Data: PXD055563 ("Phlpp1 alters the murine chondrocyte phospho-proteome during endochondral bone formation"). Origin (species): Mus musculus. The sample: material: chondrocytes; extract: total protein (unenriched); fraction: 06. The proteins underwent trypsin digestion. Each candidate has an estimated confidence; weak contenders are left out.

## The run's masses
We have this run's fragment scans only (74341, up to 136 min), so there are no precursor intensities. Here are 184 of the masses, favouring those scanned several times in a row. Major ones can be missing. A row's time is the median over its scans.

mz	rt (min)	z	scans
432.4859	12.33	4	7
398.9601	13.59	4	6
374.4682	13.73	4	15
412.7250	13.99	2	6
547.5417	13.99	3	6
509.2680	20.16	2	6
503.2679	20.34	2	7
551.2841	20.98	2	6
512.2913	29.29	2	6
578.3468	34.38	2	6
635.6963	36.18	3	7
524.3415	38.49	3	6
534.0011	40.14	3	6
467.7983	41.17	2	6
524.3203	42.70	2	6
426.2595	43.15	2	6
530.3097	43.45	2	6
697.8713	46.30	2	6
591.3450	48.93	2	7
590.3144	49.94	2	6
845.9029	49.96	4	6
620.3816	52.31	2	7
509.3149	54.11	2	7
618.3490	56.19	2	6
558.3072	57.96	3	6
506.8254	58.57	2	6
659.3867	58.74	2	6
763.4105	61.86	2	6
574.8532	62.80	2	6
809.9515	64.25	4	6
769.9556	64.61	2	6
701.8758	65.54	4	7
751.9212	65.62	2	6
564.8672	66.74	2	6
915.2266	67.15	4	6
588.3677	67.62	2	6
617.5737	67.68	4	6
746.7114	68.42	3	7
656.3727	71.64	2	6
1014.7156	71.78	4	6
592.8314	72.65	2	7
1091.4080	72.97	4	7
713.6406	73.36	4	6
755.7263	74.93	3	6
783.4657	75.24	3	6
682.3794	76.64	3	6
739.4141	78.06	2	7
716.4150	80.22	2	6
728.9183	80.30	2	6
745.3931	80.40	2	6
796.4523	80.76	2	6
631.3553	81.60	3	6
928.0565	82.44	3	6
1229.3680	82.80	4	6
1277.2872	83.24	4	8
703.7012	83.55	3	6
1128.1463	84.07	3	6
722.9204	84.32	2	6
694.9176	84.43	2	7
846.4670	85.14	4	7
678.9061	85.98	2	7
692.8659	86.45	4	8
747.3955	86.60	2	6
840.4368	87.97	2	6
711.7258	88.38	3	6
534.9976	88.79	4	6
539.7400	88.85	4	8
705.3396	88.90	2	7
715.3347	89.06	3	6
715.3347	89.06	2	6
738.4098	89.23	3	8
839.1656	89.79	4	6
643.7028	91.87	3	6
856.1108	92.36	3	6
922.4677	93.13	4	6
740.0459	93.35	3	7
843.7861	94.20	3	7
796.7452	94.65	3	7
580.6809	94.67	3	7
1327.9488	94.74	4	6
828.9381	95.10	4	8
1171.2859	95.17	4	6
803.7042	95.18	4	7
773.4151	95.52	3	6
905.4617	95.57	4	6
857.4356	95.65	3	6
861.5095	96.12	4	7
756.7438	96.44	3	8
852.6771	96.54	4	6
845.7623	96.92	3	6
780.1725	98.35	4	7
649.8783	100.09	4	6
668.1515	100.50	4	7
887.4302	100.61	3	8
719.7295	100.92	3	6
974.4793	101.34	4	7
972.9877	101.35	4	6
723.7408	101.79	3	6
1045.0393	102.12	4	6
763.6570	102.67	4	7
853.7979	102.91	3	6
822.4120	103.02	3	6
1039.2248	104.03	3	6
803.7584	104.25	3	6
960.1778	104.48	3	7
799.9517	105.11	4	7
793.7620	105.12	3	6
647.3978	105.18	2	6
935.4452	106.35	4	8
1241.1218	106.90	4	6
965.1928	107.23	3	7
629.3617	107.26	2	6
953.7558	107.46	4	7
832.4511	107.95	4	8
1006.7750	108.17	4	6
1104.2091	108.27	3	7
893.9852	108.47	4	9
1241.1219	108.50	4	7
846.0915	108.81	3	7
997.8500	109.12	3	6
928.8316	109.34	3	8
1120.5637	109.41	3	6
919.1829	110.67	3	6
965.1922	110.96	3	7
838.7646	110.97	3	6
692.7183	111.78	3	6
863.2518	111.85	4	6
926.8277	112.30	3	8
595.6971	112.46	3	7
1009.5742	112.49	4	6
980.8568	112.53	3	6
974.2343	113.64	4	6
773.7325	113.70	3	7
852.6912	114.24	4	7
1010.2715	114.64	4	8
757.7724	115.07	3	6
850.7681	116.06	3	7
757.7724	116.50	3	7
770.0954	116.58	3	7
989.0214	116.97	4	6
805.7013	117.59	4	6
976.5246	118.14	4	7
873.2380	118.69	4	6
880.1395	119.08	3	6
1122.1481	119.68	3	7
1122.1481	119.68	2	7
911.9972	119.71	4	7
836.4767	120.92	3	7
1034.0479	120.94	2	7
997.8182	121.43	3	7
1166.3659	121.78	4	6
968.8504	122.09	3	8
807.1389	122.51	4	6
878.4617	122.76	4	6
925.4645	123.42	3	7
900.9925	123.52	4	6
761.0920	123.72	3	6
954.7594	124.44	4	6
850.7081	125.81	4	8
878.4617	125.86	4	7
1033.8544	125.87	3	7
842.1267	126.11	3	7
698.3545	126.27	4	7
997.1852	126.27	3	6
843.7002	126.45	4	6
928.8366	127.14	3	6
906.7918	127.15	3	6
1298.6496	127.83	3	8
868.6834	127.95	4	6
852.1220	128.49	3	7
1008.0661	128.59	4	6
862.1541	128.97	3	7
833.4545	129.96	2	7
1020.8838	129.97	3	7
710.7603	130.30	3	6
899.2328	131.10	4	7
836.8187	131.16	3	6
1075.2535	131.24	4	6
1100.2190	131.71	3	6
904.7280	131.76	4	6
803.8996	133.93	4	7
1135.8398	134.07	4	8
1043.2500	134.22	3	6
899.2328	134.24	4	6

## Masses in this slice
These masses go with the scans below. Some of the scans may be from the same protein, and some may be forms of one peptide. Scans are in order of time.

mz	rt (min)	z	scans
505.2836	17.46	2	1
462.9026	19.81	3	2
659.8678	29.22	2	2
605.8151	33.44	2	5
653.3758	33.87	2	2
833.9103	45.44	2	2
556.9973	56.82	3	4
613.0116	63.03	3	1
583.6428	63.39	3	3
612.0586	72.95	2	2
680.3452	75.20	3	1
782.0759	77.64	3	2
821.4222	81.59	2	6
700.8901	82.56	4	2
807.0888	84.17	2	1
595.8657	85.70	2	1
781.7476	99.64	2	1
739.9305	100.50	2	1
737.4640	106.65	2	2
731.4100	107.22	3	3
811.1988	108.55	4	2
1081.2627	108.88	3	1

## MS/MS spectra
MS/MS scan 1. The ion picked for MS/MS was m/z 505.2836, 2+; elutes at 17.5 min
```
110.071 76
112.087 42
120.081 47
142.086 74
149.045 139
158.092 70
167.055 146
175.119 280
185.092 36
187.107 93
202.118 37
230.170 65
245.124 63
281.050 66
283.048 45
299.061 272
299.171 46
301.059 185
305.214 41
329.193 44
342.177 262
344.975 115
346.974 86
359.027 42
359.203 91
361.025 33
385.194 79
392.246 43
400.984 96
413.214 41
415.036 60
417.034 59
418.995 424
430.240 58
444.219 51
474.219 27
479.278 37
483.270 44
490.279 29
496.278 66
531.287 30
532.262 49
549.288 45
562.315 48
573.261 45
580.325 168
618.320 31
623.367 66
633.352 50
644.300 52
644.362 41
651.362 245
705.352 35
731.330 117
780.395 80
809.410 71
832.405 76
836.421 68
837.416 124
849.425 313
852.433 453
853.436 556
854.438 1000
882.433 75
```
Assignments:
- 175.119: y1 +R
- 359.203: y3 +PS
- 430.240: y4 +A
- 531.287: y5 +T
- 618.320: y6 +S
- 392.246: b1 +(+304.21)-S
- 479.278: b2 +S
- 580.325: b3 +T
- 651.362: b4 +A
- 158.092: y1-NH3
- 245.124: y2-NH3
- 342.177: y3-NH3
- 413.214: y4-NH3
- 562.315: b3-H2O
- 633.352: b4-H2O
- 623.367: a4
- 496.278: precursor-H2O(2+)
- 112.087: R-NH3 immonium
- 305.214: whole tag
Top hit: (+304.21)-SSTAPSR - 0.99
From: Ubiquitin carboxyl-terminal hydrolase 4 (Usp4, P35123)

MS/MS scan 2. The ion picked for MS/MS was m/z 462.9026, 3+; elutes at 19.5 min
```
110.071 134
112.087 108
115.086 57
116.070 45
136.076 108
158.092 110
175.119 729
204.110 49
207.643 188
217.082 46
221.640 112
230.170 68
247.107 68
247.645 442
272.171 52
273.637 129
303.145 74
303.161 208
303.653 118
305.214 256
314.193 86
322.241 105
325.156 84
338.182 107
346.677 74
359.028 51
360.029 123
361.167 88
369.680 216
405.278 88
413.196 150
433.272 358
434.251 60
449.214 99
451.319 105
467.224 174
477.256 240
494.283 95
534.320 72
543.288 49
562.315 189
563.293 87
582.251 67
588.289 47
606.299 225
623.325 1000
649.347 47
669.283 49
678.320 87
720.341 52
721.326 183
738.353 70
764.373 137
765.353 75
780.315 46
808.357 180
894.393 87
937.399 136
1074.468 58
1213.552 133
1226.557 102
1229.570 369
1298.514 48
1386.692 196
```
Assignments:
- 175.119: y1 +R
- 494.283: y3 +YR
- 247.645: y3(2+)
- 623.325: y4 +E
- 738.353: y5 +N(+0.98)
- 369.680: y5(2+)
- 413.196: y6(2+) +S
- 433.272: b1 +(+304.21)-Q
- 562.315: b2 +E
- 649.347: b3 +S
- 764.373: b4 +N(+0.98)
- 158.092: y1-NH3
- 314.193: y2-NH3
- 477.256: y3-NH3
- 606.299: y4-NH3
- 303.161: y4-H2O(2+)
- 303.653: y4-NH3(2+)
- 720.341: y5-H2O
- 721.326: y5-NH3
- 361.167: y5-NH3(2+)
- 808.357: y6-NH3
- 937.399: y7-NH3
- 405.278: a1
- 534.320: a2
- 1386.692: precursor
- 217.082: int. ES
- 449.214: int. EYR
- 112.087: R-NH3 immonium
- 136.076: Y immonium
- 305.214: whole tag
Top hit: (+304.21)-QESN(+0.98)EYRR - 0.99
From: Vimentin (Vim, P20152)

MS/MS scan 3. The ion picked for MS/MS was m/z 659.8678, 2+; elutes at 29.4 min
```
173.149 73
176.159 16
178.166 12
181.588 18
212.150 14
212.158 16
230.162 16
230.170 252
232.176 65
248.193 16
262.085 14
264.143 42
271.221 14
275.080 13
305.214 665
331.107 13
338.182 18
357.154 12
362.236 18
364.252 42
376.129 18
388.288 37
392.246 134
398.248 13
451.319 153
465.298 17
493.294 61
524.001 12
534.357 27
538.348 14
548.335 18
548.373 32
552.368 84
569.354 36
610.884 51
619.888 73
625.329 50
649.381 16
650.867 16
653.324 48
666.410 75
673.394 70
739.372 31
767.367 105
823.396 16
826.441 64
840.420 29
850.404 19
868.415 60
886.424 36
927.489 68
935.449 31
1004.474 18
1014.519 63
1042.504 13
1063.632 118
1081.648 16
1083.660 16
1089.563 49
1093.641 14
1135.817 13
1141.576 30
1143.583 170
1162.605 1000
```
Assignments:
- 451.319: y1 +K(+304.21)
- 552.368: y2 +T
- 927.489: y6
- 392.246: b1 +(+304.21)-S
- 767.367: b5
- 868.415: b6 +T
- 534.357: y2-H2O
- 850.404: b6-H2O
- 364.252: a1
- 739.372: a5
- 840.420: a6
- 650.867: precursor-H2O(2+)
- 305.214: whole tag
Top hit: (+304.21)-SGSAC(+57.02)TK(+304.21) - 0.65
From: G-protein-signaling modulator 2 (Gpsm2, Q8VDU0), if the peptide is right

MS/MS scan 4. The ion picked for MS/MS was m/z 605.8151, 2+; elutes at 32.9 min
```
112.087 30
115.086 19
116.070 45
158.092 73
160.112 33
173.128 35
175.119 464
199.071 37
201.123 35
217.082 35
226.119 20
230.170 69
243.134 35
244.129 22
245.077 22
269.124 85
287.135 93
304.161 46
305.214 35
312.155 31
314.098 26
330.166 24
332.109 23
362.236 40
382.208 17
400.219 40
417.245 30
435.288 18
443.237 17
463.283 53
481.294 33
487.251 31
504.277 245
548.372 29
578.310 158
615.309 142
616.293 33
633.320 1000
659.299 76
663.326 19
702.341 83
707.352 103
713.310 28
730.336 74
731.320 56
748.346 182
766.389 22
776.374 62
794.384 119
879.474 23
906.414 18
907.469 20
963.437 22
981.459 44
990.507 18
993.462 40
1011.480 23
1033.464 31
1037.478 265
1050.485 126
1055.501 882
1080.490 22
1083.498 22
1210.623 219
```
Assignments:
- 175.119: y1 +R
- 304.161: y2 +E
- 417.245: y3 +L
- 504.277: y4 +S
- 633.320: y5 +E
- 748.346: y6 +N(+0.98)
- 362.236: b1 +(+304.21)-G
- 463.283: b2 +T
- 578.310: b3 +N(+0.98)
- 707.352: b4 +E
- 794.384: b5 +S
- 907.469: b6 +L
- 158.092: y1-NH3
- 287.135: y2-NH3
- 400.219: y3-NH3
- 487.251: y4-NH3
- 244.129: y4-NH3(2+)
- 615.309: y5-H2O
- 616.293: y5-NH3
- 730.336: y6-H2O
- 731.320: y6-NH3
- 776.374: b5-H2O
- 435.288: a2
- 766.389: a5
- 879.474: a6
- 1210.623: precursor
- 173.128: int. SL-CO
- 199.071: int. TN(+0.98)-H2O
- 201.123: int. SL
- 217.082: int. TN(+0.98)
- 243.134: int. LE
- 245.077: int. N(+0.98)E
- 312.155: int. ESL-H2O
- 314.098: int. N(+0.98)ES-H2O
- 330.166: int. ESL
- 332.109: int. N(+0.98)ES
- 112.087: R-NH3 immonium
- 305.214: whole tag
Top hit: (+304.21)-GTN(+0.98)ESLER - 0.99
From: Vimentin (Vim, P20152) (or a close relative)

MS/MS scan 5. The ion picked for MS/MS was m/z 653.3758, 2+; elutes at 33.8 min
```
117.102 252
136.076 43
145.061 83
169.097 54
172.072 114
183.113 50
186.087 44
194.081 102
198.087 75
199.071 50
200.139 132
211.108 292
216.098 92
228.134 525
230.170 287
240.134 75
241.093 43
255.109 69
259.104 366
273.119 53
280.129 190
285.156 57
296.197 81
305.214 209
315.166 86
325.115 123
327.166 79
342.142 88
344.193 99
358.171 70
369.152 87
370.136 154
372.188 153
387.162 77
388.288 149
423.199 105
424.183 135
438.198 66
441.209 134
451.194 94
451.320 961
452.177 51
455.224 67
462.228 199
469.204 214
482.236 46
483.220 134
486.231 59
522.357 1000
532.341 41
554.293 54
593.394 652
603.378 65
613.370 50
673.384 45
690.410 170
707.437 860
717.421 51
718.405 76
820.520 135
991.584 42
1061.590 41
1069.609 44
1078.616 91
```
Assignments:
- 451.320: y1 +K(+304.21)
- 522.357: y2 +A
- 593.394: y3 +A
- 707.437: y4 +N
- 820.520: y5 +I
- 991.584: y7 +GN
- 1078.616: y8 +S
- 228.134: b2 +VQ
- 315.166: b3 +S
- 372.188: b4 +G
- 486.231: b5 +N
- 690.410: y4-NH3
- 1061.590: y8-NH3
- 211.108: b2-NH3
- 469.204: b5-NH3
- 200.139: a2
- 344.193: a4
- 145.061: int. SG
- 172.072: int. GN
- 186.087: int. NA
- 198.087: int. QS-H2O
- 216.098: int. QS
- 241.093: int. SGN-H2O
- 255.109: int. QSG-H2O
- 259.104: int. SGN
- 273.119: int. QSG
- 285.156: int. GNI
- 387.162: int. QSGN
- 305.214: whole tag
Top hit: VQSGNINAAK(+304.21) - 0.99
From: T-complex protein 1 subunit gamma (Cct3, P80318)

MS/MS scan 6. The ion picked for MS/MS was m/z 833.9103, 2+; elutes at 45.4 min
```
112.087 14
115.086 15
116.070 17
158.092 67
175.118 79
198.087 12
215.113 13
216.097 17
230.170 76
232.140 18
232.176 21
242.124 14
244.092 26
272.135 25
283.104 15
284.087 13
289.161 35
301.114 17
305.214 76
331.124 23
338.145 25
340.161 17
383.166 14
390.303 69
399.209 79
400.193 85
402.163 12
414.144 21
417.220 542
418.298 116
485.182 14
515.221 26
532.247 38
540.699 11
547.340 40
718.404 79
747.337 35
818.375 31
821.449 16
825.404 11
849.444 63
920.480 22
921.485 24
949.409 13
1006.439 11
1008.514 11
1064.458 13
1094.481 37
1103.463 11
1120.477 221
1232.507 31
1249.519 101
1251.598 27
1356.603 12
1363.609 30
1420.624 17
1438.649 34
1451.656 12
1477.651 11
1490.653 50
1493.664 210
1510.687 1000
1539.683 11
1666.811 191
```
Assignments:
- 175.118: y1 +R
- 232.140: y2 +G
- 289.161: y3 +G
- 417.220: y4 +Q
- 532.247: y5 +D
- 747.337: y7 +SQ
- 818.375: y8 +A
- 949.409: y9 +M
- 1006.439: y10 +G
- 1120.477: y12 +GG
- 1249.519: y13 +E
- 418.298: b1 +(+304.21)-L
- 547.340: b2 +E
- 718.404: b5 +GGG
- 849.444: b6 +M
- 920.480: b7 +A
- 158.092: y1-NH3
- 215.113: y2-NH3
- 272.135: y3-NH3
- 399.209: y4-H2O
- 400.193: y4-NH3
- 515.221: y5-NH3
- 390.303: a1
- 821.449: a6
- 1666.811: precursor
- 198.087: int. SQ-H2O
- 216.097: int. SQ
- 244.092: int. QD
- 301.114: int. DQG
- 331.124: int. SQD
- 402.163: int. ASQD
- 112.087: R-NH3 immonium
- 305.214: whole tag
- 921.485: b7 13C
Top hit: (+304.21)-LEGGGMASQDQGGR - 0.99
From: Scaffold attachment factor B2 (Safb2, Q80YR5)

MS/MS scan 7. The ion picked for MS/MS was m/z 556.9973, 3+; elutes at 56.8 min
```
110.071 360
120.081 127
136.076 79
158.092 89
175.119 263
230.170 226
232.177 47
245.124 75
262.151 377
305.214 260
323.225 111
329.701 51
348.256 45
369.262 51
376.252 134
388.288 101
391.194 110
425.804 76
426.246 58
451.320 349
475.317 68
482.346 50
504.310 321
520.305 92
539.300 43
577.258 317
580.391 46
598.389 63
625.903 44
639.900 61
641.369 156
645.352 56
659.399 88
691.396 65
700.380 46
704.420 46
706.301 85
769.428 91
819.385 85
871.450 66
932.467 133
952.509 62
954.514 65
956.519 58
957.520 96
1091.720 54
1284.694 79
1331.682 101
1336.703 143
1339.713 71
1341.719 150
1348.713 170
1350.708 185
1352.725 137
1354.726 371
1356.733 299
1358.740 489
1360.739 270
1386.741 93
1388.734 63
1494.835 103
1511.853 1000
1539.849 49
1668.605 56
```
Assignments:
- 175.119: y1 +R
- 262.151: y2 +S
- 391.194: y3 +E
- 577.258: y5 +GE
- 706.301: y6 +E
- 819.385: y7 +L
- 932.467: y8 +L
- 369.262: b1(2+) +(+304.21)-K(+304.21)
- 425.804: b2(2+) +L
- 482.346: b3(2+) +L
- 639.900: b6(2+) +EGE
- 704.420: b7(2+) +E
- 158.092: y1-NH3
- 245.124: y2-NH3
- 305.214: whole tag
Top hit: (+304.21)-K(+304.21)LLEGEESR - 0.99
From: Vimentin (Vim, P20152) (or a close relative)

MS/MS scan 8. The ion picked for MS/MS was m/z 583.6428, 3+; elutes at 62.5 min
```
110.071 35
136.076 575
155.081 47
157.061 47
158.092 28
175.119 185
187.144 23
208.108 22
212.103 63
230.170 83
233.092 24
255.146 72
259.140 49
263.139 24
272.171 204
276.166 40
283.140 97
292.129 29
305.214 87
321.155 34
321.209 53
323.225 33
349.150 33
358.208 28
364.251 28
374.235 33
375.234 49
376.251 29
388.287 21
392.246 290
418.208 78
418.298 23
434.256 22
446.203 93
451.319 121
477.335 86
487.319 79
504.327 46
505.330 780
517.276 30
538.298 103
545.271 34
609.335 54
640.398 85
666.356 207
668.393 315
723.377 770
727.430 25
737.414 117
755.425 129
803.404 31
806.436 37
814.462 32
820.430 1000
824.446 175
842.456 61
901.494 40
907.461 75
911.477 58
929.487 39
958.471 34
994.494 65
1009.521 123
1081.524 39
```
Assignments:
- 175.119: y1 +R
- 276.166: y2 +T
- 375.234: y3 +V
- 538.298: y4 +Y
- 609.335: y5 +A
- 666.356: y6 +G
- 723.377: y7 +G
- 820.430: y8 +P
- 907.461: y9 +S
- 994.494: y10 +S
- 1081.524: y11 +S
- 392.246: b1 +(+304.21)-S
- 505.330: b2 +L
- 668.393: b3 +Y
- 755.425: b4 +S
- 842.456: b5 +S
- 929.487: b6 +S
- 158.092: y1-NH3
- 259.140: y2-NH3
- 358.208: y3-NH3
- 803.404: y8-NH3
- 487.319: b2-H2O
- 737.414: b4-H2O
- 824.446: b5-H2O
- 911.477: b6-H2O
- 364.251: a1
- 477.335: a2
- 640.398: a3
- 727.430: a4
- 814.462: a5
- 901.494: a6
- 155.081: int. PG
- 212.103: int. PGG
- 263.139: int. YV
- 283.140: int. PGGA
- 292.129: int. GAY
- 349.150: int. GGAY
- 446.203: int. PGGAY
- 545.271: int. PGGAYV
- 136.076: Y immonium
- 305.214: whole tag
Top hit: (+304.21)-SLYSSSPGGAYVTR - 0.99
From: Vimentin (Vim, P20152)

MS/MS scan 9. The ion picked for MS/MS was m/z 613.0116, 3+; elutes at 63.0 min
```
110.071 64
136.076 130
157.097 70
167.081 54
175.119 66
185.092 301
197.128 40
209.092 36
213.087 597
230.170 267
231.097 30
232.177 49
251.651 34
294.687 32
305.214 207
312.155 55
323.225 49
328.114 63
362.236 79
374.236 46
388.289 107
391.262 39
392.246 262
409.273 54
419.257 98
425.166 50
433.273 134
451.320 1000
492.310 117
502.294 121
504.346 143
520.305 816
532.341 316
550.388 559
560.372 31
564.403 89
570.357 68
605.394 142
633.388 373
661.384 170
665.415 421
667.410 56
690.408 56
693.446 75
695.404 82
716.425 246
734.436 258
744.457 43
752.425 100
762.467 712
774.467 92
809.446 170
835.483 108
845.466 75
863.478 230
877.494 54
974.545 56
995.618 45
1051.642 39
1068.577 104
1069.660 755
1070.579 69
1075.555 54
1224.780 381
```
Assignments:
- 451.320: y1 +K(+304.21)
- 550.388: y2 +V
- 665.415: y3 +D
- 762.467: y4 +P
- 877.494: y5 +D
- 974.545: y6 +P
- 392.246: b1 +(+304.21)-S
- 520.305: b2 +Q
- 633.388: b3 +I
- 734.436: b4 +T
- 863.478: b5 +E
- 1075.555: b7 +PD
- 744.457: y4-H2O
- 502.294: b2-H2O
- 716.425: b4-H2O
- 845.466: b5-H2O
- 492.310: a2
- 605.394: a3
- 835.483: a5
- 185.092: int. PD-CO
- 213.087: int. PD
- 231.097: int. TE
- 312.155: int. PDV
- 328.114: int. DPD
- 425.166: int. PDPD
- 305.214: whole tag
Top hit: (+304.21)-SQITEPDPDVK(+304.21) - 0.99
From: Protein IMPACT (Impact, O55091)

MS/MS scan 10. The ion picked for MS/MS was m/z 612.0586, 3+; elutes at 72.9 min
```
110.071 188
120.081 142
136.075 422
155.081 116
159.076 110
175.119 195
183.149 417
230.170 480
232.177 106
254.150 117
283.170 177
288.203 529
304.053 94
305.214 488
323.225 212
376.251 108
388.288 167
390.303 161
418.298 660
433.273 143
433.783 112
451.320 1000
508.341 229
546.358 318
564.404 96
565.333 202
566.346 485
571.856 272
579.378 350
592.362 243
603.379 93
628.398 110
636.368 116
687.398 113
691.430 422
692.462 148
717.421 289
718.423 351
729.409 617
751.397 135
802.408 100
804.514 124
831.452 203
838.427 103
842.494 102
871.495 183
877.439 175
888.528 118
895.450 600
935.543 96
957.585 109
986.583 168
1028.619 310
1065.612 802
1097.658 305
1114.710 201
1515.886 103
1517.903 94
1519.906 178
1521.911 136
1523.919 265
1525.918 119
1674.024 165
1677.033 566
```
Assignments:
- 451.320: y1 +K(+304.21)
- 508.341: y2 +G
- 579.378: y3 +A
- 692.462: y4 +I
- 1097.658: y7 +EYL
- 433.783: b2(2+) +(+304.21)-K(+304.21)E
- 571.856: b4(2+) +YL
- 628.398: b5(2+) +I
- 136.075: Y immonium
- 305.214: whole tag
Top hit: (+304.21)-K(+304.21)EYLIAGK(+304.21) - 0.85; else (+304.21)-K(+304.21)IYELAGK(+304.21) - 0.10
From: Metalloproteinase inhibitor 2 (Timp2, P25785)

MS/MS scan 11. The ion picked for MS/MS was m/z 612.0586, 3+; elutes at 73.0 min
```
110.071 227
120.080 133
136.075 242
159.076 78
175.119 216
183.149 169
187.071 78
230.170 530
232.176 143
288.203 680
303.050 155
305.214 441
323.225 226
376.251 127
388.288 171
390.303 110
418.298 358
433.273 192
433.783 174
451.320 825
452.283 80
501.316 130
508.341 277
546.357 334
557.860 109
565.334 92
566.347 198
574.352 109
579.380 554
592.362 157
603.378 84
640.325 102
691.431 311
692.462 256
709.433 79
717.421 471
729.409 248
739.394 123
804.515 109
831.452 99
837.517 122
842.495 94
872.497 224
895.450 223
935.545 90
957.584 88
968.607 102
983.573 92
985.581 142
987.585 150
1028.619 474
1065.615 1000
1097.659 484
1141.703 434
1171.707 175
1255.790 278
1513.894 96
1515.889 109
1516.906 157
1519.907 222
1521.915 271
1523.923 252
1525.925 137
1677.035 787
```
Same precursor as scan 10 and at about the same time. Recurring here: scan 10's b2(2+), y1, y2, y3, y4 and y7.
Assignments:
- 451.320: y1 +K(+304.21)
- 508.341: y2 +G
- 579.380: y3 +A
- 692.462: y4 +I
- 968.607: y6 +YL
- 1097.659: y7 +E
- 433.783: b2(2+) +(+304.21)-K(+304.21)E
- 1255.790: b5 +YLI
- 136.075: Y immonium
- 305.214: whole tag
Top hit: (+304.21)-K(+304.21)EYLIAGK(+304.21) - 0.99
From: Metalloproteinase inhibitor 2 (Timp2, P25785)

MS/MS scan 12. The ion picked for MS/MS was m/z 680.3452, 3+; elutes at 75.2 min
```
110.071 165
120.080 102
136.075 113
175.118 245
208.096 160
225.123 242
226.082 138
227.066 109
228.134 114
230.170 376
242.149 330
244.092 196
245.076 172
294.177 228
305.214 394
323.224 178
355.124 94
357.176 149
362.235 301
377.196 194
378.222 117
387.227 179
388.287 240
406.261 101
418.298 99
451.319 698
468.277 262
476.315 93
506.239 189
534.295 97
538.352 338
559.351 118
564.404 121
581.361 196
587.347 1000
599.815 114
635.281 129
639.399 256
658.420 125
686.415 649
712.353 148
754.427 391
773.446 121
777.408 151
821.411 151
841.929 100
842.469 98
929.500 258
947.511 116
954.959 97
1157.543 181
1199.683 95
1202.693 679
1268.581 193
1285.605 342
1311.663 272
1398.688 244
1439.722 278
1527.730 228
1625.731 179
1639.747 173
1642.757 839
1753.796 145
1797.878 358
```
Assignments:
- 175.118: y1 +R
- 377.196: y3 +MA
- 506.239: y4 +E
- 635.281: y5 +E
- 534.295: y6(2+) +K(+304.21)
- 599.815: y7(2+) +M
- 777.408: y10(2+) +IQN
- 841.929: y11(2+) +E
- 1797.878: y12 +D
- 242.149: b2 +LQ
- 357.176: b3 +D
- 712.353: y9-NH3(2+)
- 954.959: y13-NH3(2+)
- 225.123: b2-NH3
- 305.214: whole tag
Top hit: LQDEIQNMK(+304.21)EEMAR - 0.99
From: Vimentin (Vim, P20152)

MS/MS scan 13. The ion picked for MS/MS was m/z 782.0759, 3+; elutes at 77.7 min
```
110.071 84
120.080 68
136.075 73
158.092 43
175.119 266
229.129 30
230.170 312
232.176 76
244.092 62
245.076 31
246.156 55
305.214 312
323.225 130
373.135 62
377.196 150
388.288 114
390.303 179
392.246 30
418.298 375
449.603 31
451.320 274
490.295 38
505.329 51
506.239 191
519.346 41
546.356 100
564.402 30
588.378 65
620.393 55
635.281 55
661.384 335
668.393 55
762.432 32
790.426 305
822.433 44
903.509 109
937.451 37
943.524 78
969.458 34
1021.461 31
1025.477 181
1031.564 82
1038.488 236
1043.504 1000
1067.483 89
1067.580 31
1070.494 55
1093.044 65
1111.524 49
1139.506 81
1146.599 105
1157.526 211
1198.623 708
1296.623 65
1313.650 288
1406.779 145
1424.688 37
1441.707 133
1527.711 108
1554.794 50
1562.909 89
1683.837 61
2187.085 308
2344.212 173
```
Compared with scan 12, this peptide measures about 305.19 Da heavier. Recurring here: scan 12's y1, y3, y4 and y5.
Assignments:
- 175.119: y1 +R
- 246.156: y2 +A
- 377.196: y3 +M
- 506.239: y4 +E
- 635.281: y5 +E
- 1067.580: y6 +K(+304.21)
- 1198.623: y7 +M
- 1313.650: y8 +N(+0.98)
- 1441.707: y9 +Q
- 1554.794: y10 +I
- 1683.837: y11 +E
- 418.298: b1 +(+304.21)-L
- 546.356: b2 +Q
- 661.384: b3 +D
- 790.426: b4 +E
- 903.509: b5 +I
- 1031.564: b6 +Q
- 1146.599: b7 +N(+0.98)
- 158.092: y1-NH3
- 229.129: y2-NH3
- 1296.623: y8-NH3
- 1424.688: y9-NH3
- 390.303: a1
- 762.432: a4
- 2344.212: precursor
- 244.092: int. QD
- 245.076: int. DE
- 373.135: int. QDE
- 822.433: int. MK(+304.21)EE
- 305.214: whole tag
Top hit: (+304.21)-LQDEIQN(+0.98)MK(+304.21)EEMAR - 0.99
From: Vimentin (Vim, P20152)

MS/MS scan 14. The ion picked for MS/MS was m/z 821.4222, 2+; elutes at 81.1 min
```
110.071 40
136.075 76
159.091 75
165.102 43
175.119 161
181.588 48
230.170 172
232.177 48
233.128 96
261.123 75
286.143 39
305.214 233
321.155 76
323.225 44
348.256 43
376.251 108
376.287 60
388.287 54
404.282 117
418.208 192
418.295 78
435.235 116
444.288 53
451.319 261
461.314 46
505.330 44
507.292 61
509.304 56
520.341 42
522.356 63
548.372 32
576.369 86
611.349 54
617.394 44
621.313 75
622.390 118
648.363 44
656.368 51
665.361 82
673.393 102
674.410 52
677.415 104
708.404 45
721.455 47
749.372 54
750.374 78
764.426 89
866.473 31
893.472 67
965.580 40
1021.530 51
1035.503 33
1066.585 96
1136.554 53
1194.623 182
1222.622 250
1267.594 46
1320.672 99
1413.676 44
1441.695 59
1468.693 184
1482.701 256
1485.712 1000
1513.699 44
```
Assignments:
- 175.119: y1 +R
- 435.235: y3 +PY
- 621.313: y4 +W
- 749.372: y5 +Q
- 376.251: b1 +(+304.21)-A
- 507.292: b2 +M
- 665.361: b4 +TG
- 764.426: b5 +V
- 893.472: b6 +E
- 1021.530: b7 +Q
- 321.155: y2-NH3
- 418.208: y3-NH3
- 348.256: a1
- 136.075: Y immonium
- 159.091: W immonium
- 305.214: whole tag
Top hit: (+304.21)-AMTGVEQWPYR - 0.99
From: T-complex protein 1 subunit gamma (Cct3, P80318)

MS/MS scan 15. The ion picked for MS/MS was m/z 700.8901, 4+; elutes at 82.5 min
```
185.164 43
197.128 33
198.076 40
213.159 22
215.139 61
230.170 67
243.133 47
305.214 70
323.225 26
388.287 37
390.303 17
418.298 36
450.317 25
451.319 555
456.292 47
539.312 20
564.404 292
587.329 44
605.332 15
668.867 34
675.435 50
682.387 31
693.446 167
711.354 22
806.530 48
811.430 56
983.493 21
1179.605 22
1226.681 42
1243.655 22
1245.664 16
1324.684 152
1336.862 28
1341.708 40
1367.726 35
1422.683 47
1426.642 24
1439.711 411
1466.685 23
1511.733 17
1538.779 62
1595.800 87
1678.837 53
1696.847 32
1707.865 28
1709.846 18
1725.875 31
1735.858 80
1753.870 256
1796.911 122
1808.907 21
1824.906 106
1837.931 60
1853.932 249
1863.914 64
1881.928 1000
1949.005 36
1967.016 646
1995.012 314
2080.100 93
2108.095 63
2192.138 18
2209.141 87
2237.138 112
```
Assignments:
- 451.319: y1 +K(+304.21)
- 564.404: y2 +I
- 693.446: y3 +E
- 806.530: y4 +L
- 213.159: b2 +IV
- 456.292: b4 +SR
- 682.387: b6 +PE
- 811.430: b7 +E
- 605.332: b10(2+) +LRE
- 1324.684: b11 +D
- 1439.711: b12 +D
- 1538.779: b13 +V
- 1595.800: b14 +G
- 1696.847: b15 +T
- 1753.870: b16 +G
- 1824.906: b17 +A
- 1881.928: b18 +G
- 1995.012: b19 +L
- 2108.095: b20 +L
- 2237.138: b21 +E
- 675.435: y3-H2O
- 1422.683: b12-NH3
- 711.354: b12-H2O(2+)
- 1678.837: b15-H2O
- 1735.858: b16-H2O
- 1863.914: b18-H2O
- 185.164: a2
- 1725.875: a16
- 1796.911: a17
- 1853.932: a18
- 1967.016: a19
- 2080.100: a20
- 2209.141: a21
- 215.139: int. EL-CO
- 243.133: int. EL
- 305.214: whole tag
Top hit: IVSRPEELREDDVGTGAGLLEIK(+304.21) - 0.99
From: T-complex protein 1 subunit gamma (Cct3, P80318)

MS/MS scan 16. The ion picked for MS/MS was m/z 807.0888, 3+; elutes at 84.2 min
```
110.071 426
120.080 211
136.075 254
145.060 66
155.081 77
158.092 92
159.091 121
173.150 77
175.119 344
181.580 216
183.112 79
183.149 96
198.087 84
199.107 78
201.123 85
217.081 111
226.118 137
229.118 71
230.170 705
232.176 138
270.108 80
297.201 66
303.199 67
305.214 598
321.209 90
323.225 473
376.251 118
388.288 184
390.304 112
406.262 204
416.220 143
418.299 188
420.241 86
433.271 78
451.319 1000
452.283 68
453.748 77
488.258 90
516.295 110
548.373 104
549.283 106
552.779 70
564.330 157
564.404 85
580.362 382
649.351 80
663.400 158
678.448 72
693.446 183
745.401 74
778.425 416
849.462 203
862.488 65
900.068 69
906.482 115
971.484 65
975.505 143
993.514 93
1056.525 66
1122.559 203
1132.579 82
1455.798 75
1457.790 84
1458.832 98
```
Assignments:
- 451.319: y1 +K(+304.21)
- 580.362: y2 +E
- 693.446: y3 +L
- 649.351: y9(2+)
- 406.262: b1 +(+304.21)-T
- 564.330: b3 +TG
- 663.400: b4 +V
- 778.425: b5 +D
- 849.462: b6 +A
- 906.482: b7 +G
- 993.514: b8 +S
- 1122.559: b9 +E
- 975.505: b8-H2O
- 305.214: whole tag
Top hit: (+304.21)-TTGVDAGSEMGSTDILEK(+304.21) - 0.99
From: PH and SEC7 domain-containing protein 3 (Psd3, Q2PFD7)

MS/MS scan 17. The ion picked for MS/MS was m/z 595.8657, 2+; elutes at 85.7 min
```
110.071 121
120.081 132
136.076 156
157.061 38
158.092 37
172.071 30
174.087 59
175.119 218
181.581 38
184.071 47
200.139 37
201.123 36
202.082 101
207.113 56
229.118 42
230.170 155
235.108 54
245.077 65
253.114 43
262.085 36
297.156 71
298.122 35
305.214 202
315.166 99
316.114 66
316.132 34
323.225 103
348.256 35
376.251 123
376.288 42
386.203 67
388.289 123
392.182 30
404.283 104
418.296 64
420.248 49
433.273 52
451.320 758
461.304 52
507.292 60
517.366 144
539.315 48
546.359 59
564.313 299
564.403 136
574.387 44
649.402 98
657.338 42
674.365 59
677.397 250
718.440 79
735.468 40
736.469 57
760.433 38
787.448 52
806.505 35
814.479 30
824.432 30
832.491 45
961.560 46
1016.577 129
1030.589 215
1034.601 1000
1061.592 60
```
Assignments:
- 175.119: y1 +R
- 674.365: y6
- 787.448: y7 +L
- 404.283: b1 +(+304.21)-V
- 517.366: b2 +L
- 832.491: b5 +PMS
- 158.092: y1-NH3
- 657.338: y6-NH3
- 814.479: b5-H2O
- 376.288: a1
- 305.214: whole tag
Top hit: (+304.21)-VLPMSIAR - 0.90
From: Tyrosine-protein phosphatase non-receptor type 12 (Ptpn12, P35831)

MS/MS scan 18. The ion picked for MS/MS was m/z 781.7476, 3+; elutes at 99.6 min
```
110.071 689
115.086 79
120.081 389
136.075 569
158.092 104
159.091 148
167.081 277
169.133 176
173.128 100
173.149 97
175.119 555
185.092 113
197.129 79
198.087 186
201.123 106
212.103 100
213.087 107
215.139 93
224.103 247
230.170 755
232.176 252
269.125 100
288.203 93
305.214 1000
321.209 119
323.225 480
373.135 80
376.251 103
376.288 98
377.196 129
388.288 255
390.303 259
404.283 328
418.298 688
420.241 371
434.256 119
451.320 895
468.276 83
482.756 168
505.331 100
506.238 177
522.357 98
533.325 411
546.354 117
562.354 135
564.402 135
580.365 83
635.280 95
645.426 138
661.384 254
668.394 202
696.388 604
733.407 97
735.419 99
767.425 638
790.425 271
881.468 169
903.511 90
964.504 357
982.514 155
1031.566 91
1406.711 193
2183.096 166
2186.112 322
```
Compared with scan 12, the neutral mass is about 304.21 Da heavier. Recurring here: that scan's y1, y3, y4 and y5. Shifted by that mass: scan 12's b2 to 546.354, b3 to 661.384.
Assignments:
- 175.119: y1 +R
- 377.196: y3 +MA
- 506.238: y4 +E
- 635.280: y5 +E
- 418.298: b1 +(+304.21)-L
- 546.354: b2 +Q
- 661.384: b3 +D
- 790.425: b4 +E
- 903.511: b5 +I
- 1031.566: b6 +Q
- 158.092: y1-NH3
- 390.303: a1
- 305.214: whole tag
Top hit: (+304.21)-LQDEIQNMK(+304.21)EEMAR - 0.99
From: Vimentin (Vim, P20152)

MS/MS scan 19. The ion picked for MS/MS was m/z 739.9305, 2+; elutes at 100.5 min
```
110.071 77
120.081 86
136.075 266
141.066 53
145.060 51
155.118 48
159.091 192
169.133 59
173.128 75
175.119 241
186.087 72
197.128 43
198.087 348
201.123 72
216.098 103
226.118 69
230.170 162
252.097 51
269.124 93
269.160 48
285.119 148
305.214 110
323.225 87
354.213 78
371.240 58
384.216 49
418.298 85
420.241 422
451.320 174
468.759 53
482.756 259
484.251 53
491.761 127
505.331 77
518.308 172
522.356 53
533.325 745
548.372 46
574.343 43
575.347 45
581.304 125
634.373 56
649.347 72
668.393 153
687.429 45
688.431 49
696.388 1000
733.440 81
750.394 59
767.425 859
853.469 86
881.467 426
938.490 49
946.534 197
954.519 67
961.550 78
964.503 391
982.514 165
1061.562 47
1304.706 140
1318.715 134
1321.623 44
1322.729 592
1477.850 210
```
Assignments:
- 175.119: y1 +R
- 371.240: y3 +PV
- 518.308: y4 +F
- 946.534: y8
- 1061.562: y9 +D
- 418.298: b1 +(+304.21)-L
- 533.325: b2 +D
- 634.373: b3 +T
- 733.440: b4 +V
- 961.550: b6 +VE
- 354.213: y3-NH3
- 505.331: a2
- 120.081: F immonium
- 305.214: whole tag
Top hit: (+304.21)-LDTVVEFPVR - 0.99
From: Ubiquitin carboxyl-terminal hydrolase 4 (Usp4, P35123)

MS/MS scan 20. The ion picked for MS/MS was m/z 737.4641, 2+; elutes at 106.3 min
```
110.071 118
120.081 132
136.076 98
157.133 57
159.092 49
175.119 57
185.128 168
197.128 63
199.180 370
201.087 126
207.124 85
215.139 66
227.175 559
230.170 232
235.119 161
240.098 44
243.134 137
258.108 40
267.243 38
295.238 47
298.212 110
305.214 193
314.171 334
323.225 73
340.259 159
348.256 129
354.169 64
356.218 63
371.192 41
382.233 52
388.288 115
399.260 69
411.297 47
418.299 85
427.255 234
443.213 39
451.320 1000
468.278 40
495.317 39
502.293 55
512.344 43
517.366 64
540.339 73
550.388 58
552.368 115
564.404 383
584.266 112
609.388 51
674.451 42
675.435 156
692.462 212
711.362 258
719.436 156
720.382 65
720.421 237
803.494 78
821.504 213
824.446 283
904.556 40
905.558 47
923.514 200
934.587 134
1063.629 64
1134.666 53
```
Assignments:
- 451.320: y1 +K(+304.21)
- 564.404: y2 +L
- 692.462: y3 +Q
- 821.504: y4 +E
- 934.587: y5 +L
- 1063.629: y6 +E
- 1134.666: y7 +A
- 227.175: b2 +IL
- 340.259: b3 +L
- 411.297: b4 +A
- 540.339: b5 +E
- 674.451: y3-H2O
- 675.435: y3-NH3
- 803.494: y4-H2O
- 199.180: a2
- 512.344: a5
- 157.133: int. LA-CO
- 185.128: int. LA
- 201.087: int. AE
- 215.139: int. EL-CO
- 240.098: int. EQ-H2O
- 243.134: int. EL
- 258.108: int. EQ
- 298.212: int. LLA
- 314.171: int. LAE
- 371.192: int. LEQ
- 427.255: int. LLAE
- 443.213: int. AELE
- 305.214: whole tag
Top hit: ILLAELEQLK(+304.21) - 0.99
From: Vimentin (Vim, P20152)

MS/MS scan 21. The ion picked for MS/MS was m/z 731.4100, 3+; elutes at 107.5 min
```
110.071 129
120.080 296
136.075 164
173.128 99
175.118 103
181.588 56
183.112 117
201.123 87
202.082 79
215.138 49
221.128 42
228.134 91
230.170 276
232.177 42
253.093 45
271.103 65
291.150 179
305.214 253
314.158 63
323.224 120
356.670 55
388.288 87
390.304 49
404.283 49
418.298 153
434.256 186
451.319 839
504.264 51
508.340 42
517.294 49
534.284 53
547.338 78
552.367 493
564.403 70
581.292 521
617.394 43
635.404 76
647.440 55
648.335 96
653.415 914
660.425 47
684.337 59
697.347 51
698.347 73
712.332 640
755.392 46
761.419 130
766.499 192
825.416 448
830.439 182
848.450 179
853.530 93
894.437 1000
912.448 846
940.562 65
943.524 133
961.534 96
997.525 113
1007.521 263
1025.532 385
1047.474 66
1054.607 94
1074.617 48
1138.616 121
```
Assignments:
- 451.319: y1 +K(+304.21)
- 552.367: y2 +T
- 653.415: y3 +T
- 766.499: y4 +I
- 853.530: y5 +S
- 940.562: y6 +S
- 1054.607: y7 +N
- 434.256: b1 +(+304.21)-E
- 581.292: b2 +M(+15.99)
- 712.332: b3 +M
- 825.416: b4 +L
- 912.448: b5 +S
- 1025.532: b6 +I
- 1138.616: b7 +I
- 635.404: y3-H2O
- 517.294: b2-CH4SO
- 648.335: b3-CH4SO
- 761.419: b4-CH4SO
- 848.450: b5-CH4SO
- 894.437: b5-H2O
- 961.534: b6-CH4SO
- 1007.521: b6-H2O
- 1074.617: b7-CH4SO
- 684.337: a3
- 173.128: int. LS-CO
- 183.112: int. LS-H2O
- 201.123: int. LS
- 202.082: int. NS
- 215.138: int. IT
- 228.134: int. IN
- 305.214: whole tag
Top hit: (+304.21)-EM(+15.99)MLSIINSSITTK(+304.21) - 0.99
From: T-complex protein 1 subunit gamma (Cct3, P80318)

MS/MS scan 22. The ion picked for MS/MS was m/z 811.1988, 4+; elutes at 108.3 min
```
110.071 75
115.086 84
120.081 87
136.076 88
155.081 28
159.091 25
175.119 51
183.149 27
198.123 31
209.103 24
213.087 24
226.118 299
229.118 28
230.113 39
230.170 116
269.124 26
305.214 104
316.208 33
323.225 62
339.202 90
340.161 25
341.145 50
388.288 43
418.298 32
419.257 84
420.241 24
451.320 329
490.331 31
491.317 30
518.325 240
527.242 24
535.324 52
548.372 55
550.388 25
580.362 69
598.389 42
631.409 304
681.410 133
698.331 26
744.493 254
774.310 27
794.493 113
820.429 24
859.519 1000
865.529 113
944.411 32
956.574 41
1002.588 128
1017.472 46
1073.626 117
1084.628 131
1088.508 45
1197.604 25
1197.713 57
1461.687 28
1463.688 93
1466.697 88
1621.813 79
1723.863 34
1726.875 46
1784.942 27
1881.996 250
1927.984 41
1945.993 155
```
Assignments:
- 451.320: y1 +K(+304.21)
- 580.362: y2 +E
- 681.410: y3 +T
- 794.493: y4 +L
- 865.529: y5 +A
- 1002.588: y6 +H
- 1073.626: y7 +A
- 1945.993: y17
- 419.257: b1 +(+304.21)-N
- 518.325: b2 +V
- 631.409: b3 +L
- 744.493: b4 +L
- 859.519: b5 +D
- 956.574: b6 +P
- 1084.628: b7 +Q
- 1197.713: b8 +L
- 1784.942: y16-CH4SO
- 1881.996: y17-CH4SO
- 1927.984: y17-H2O
- 490.331: a2
- 155.081: int. PG
- 198.123: int. PQ-CO
- 209.103: int. AH
- 213.087: int. DP
- 226.118: int. PQ
- 229.118: int. LD
- 269.124: int. PGGG
- 339.202: int. PQL
- 340.161: int. PGGGA
- 341.145: int. DPQ
- 535.324: int. PQLVP
- 110.071: H immonium
- 305.214: whole tag
Top hit: (+304.21)-NVLLDPQLVPGGGASEM(+15.99)AVAHALTEK(+304.21) - 0.98
From: T-complex protein 1 subunit gamma (Cct3, P80318)

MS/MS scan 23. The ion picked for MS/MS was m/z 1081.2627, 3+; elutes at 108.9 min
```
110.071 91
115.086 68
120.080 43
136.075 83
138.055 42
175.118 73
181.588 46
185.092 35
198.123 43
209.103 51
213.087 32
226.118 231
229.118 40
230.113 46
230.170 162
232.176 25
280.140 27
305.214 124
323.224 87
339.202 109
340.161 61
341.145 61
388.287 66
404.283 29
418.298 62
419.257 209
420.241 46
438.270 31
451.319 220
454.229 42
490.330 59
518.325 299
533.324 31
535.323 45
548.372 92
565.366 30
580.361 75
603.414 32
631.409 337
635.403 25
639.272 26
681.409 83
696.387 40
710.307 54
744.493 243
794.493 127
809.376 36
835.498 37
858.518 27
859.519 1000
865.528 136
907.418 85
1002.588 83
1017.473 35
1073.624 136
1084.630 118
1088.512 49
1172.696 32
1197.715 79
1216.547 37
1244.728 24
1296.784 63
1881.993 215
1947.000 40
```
Same neutral mass as scan 22, in a different charge state. The peaks in common include scan 22's b8, y1, y2, y3, y4, y5, y6 and y7.
Assignments:
- 451.319: y1 +K(+304.21)
- 580.361: y2 +E
- 681.409: y3 +T
- 794.493: y4 +L
- 865.528: y5 +A
- 1002.588: y6 +H
- 1073.624: y7 +A
- 1172.696: y8 +V
- 419.257: b1 +(+304.21)-N
- 518.325: b2 +V
- 631.409: b3 +L
- 744.493: b4 +L
- 859.519: b5 +D
- 1084.630: b7 +PQ
- 1197.715: b8 +L
- 1296.784: b9 +V
- 1881.993: y17-CH4SO
- 490.330: a2
- 603.414: a3
- 185.092: int. DP-CO
- 198.123: int. PQ-CO
- 209.103: int. AH
- 213.087: int. DP
- 226.118: int. PQ
- 229.118: int. LD
- 280.140: int. AHA
- 339.202: int. PQL
- 340.161: int. PGGGA
- 341.145: int. DPQ
- 438.270: int. PQLV
- 454.229: int. LDPQ
- 535.323: int. PQLVP
- 110.071: H immonium
- 305.214: whole tag
Top hit: (+304.21)-NVLLDPQLVPGGGASEM(+15.99)AVAHALTEK(+304.21) - 0.98
From: T-complex protein 1 subunit gamma (Cct3, P80318)

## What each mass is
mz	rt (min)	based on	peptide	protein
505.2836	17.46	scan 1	(+304.21)-SSTAPSR	Usp4
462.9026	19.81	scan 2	(+304.21)-QESN(+0.98)EYRR	Vim
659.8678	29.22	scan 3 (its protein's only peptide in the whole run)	(+304.21)-SGSAC(+57.02)TK(+304.21) (uncertain)	Gpsm2, if the peptide is right (rests on one peptide)
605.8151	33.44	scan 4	(+304.21)-GTN(+0.98)ESLER	Vim (or a close relative)
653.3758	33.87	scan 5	VQSGNINAAK(+304.21)	Cct3
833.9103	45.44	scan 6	(+304.21)-LEGGGMASQDQGGR	Safb2
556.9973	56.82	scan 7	(+304.21)-K(+304.21)LLEGEESR	Vim (or a close relative)
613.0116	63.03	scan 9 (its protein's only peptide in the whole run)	(+304.21)-SQITEPDPDVK(+304.21)	Impact (rests on one peptide)
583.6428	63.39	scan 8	(+304.21)-SLYSSSPGGAYVTR	Vim
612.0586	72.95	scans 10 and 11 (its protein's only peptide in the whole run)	(+304.21)-K(+304.21)EYLIAGK(+304.21)	Timp2 (rests on one peptide)
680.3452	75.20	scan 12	LQDEIQNMK(+304.21)EEMAR	Vim
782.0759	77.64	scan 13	(+304.21)-LQDEIQN(+0.98)MK(+304.21)EEMAR	Vim
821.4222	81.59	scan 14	(+304.21)-AMTGVEQWPYR	Cct3
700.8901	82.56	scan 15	IVSRPEELREDDVGTGAGLLEIK(+304.21)	Cct3
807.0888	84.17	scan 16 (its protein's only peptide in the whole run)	(+304.21)-TTGVDAGSEMGSTDILEK(+304.21)	Psd3 (rests on one peptide)
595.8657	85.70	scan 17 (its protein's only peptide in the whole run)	(+304.21)-VLPMSIAR	Ptpn12 (rests on one peptide)
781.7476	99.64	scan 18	(+304.21)-LQDEIQNMK(+304.21)EEMAR	Vim
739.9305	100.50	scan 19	(+304.21)-LDTVVEFPVR	Usp4
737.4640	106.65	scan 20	ILLAELEQLK(+304.21)	Vim
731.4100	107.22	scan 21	(+304.21)-EM(+15.99)MLSIINSSITTK(+304.21)	Cct3
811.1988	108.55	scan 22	(+304.21)-NVLLDPQLVPGGGASEM(+15.99)AVAHALTEK(+304.21)	Cct3
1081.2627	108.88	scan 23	(+304.21)-NVLLDPQLVPGGGASEM(+15.99)AVAHALTEK(+304.21)	Cct3

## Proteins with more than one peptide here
- Scans 1 and 19: 2 peptides of Ubiquitin carboxyl-terminal hydrolase 4 (Usp4, P35123). These scans cover residues 233-239 and 837-846 of its 962 residues.
- Scans 2, 4, 7, 8, 12, 13, 18 and 20: 6 peptides of Vimentin (Vim, P20152). These scans cover residues 51-64, 130-139, 314-321, 335-342, 365-378 and 402-410 of its 466 residues. 2 of the peptides could also come from a close relative.
- Scans 5, 14, 15, 21, 22 and 23: 5 peptides of T-complex protein 1 subunit gamma (Cct3, P80318). These scans cover residues 22-31, 150-163, 331-353, 400-425 and 428-438 of its 545 residues.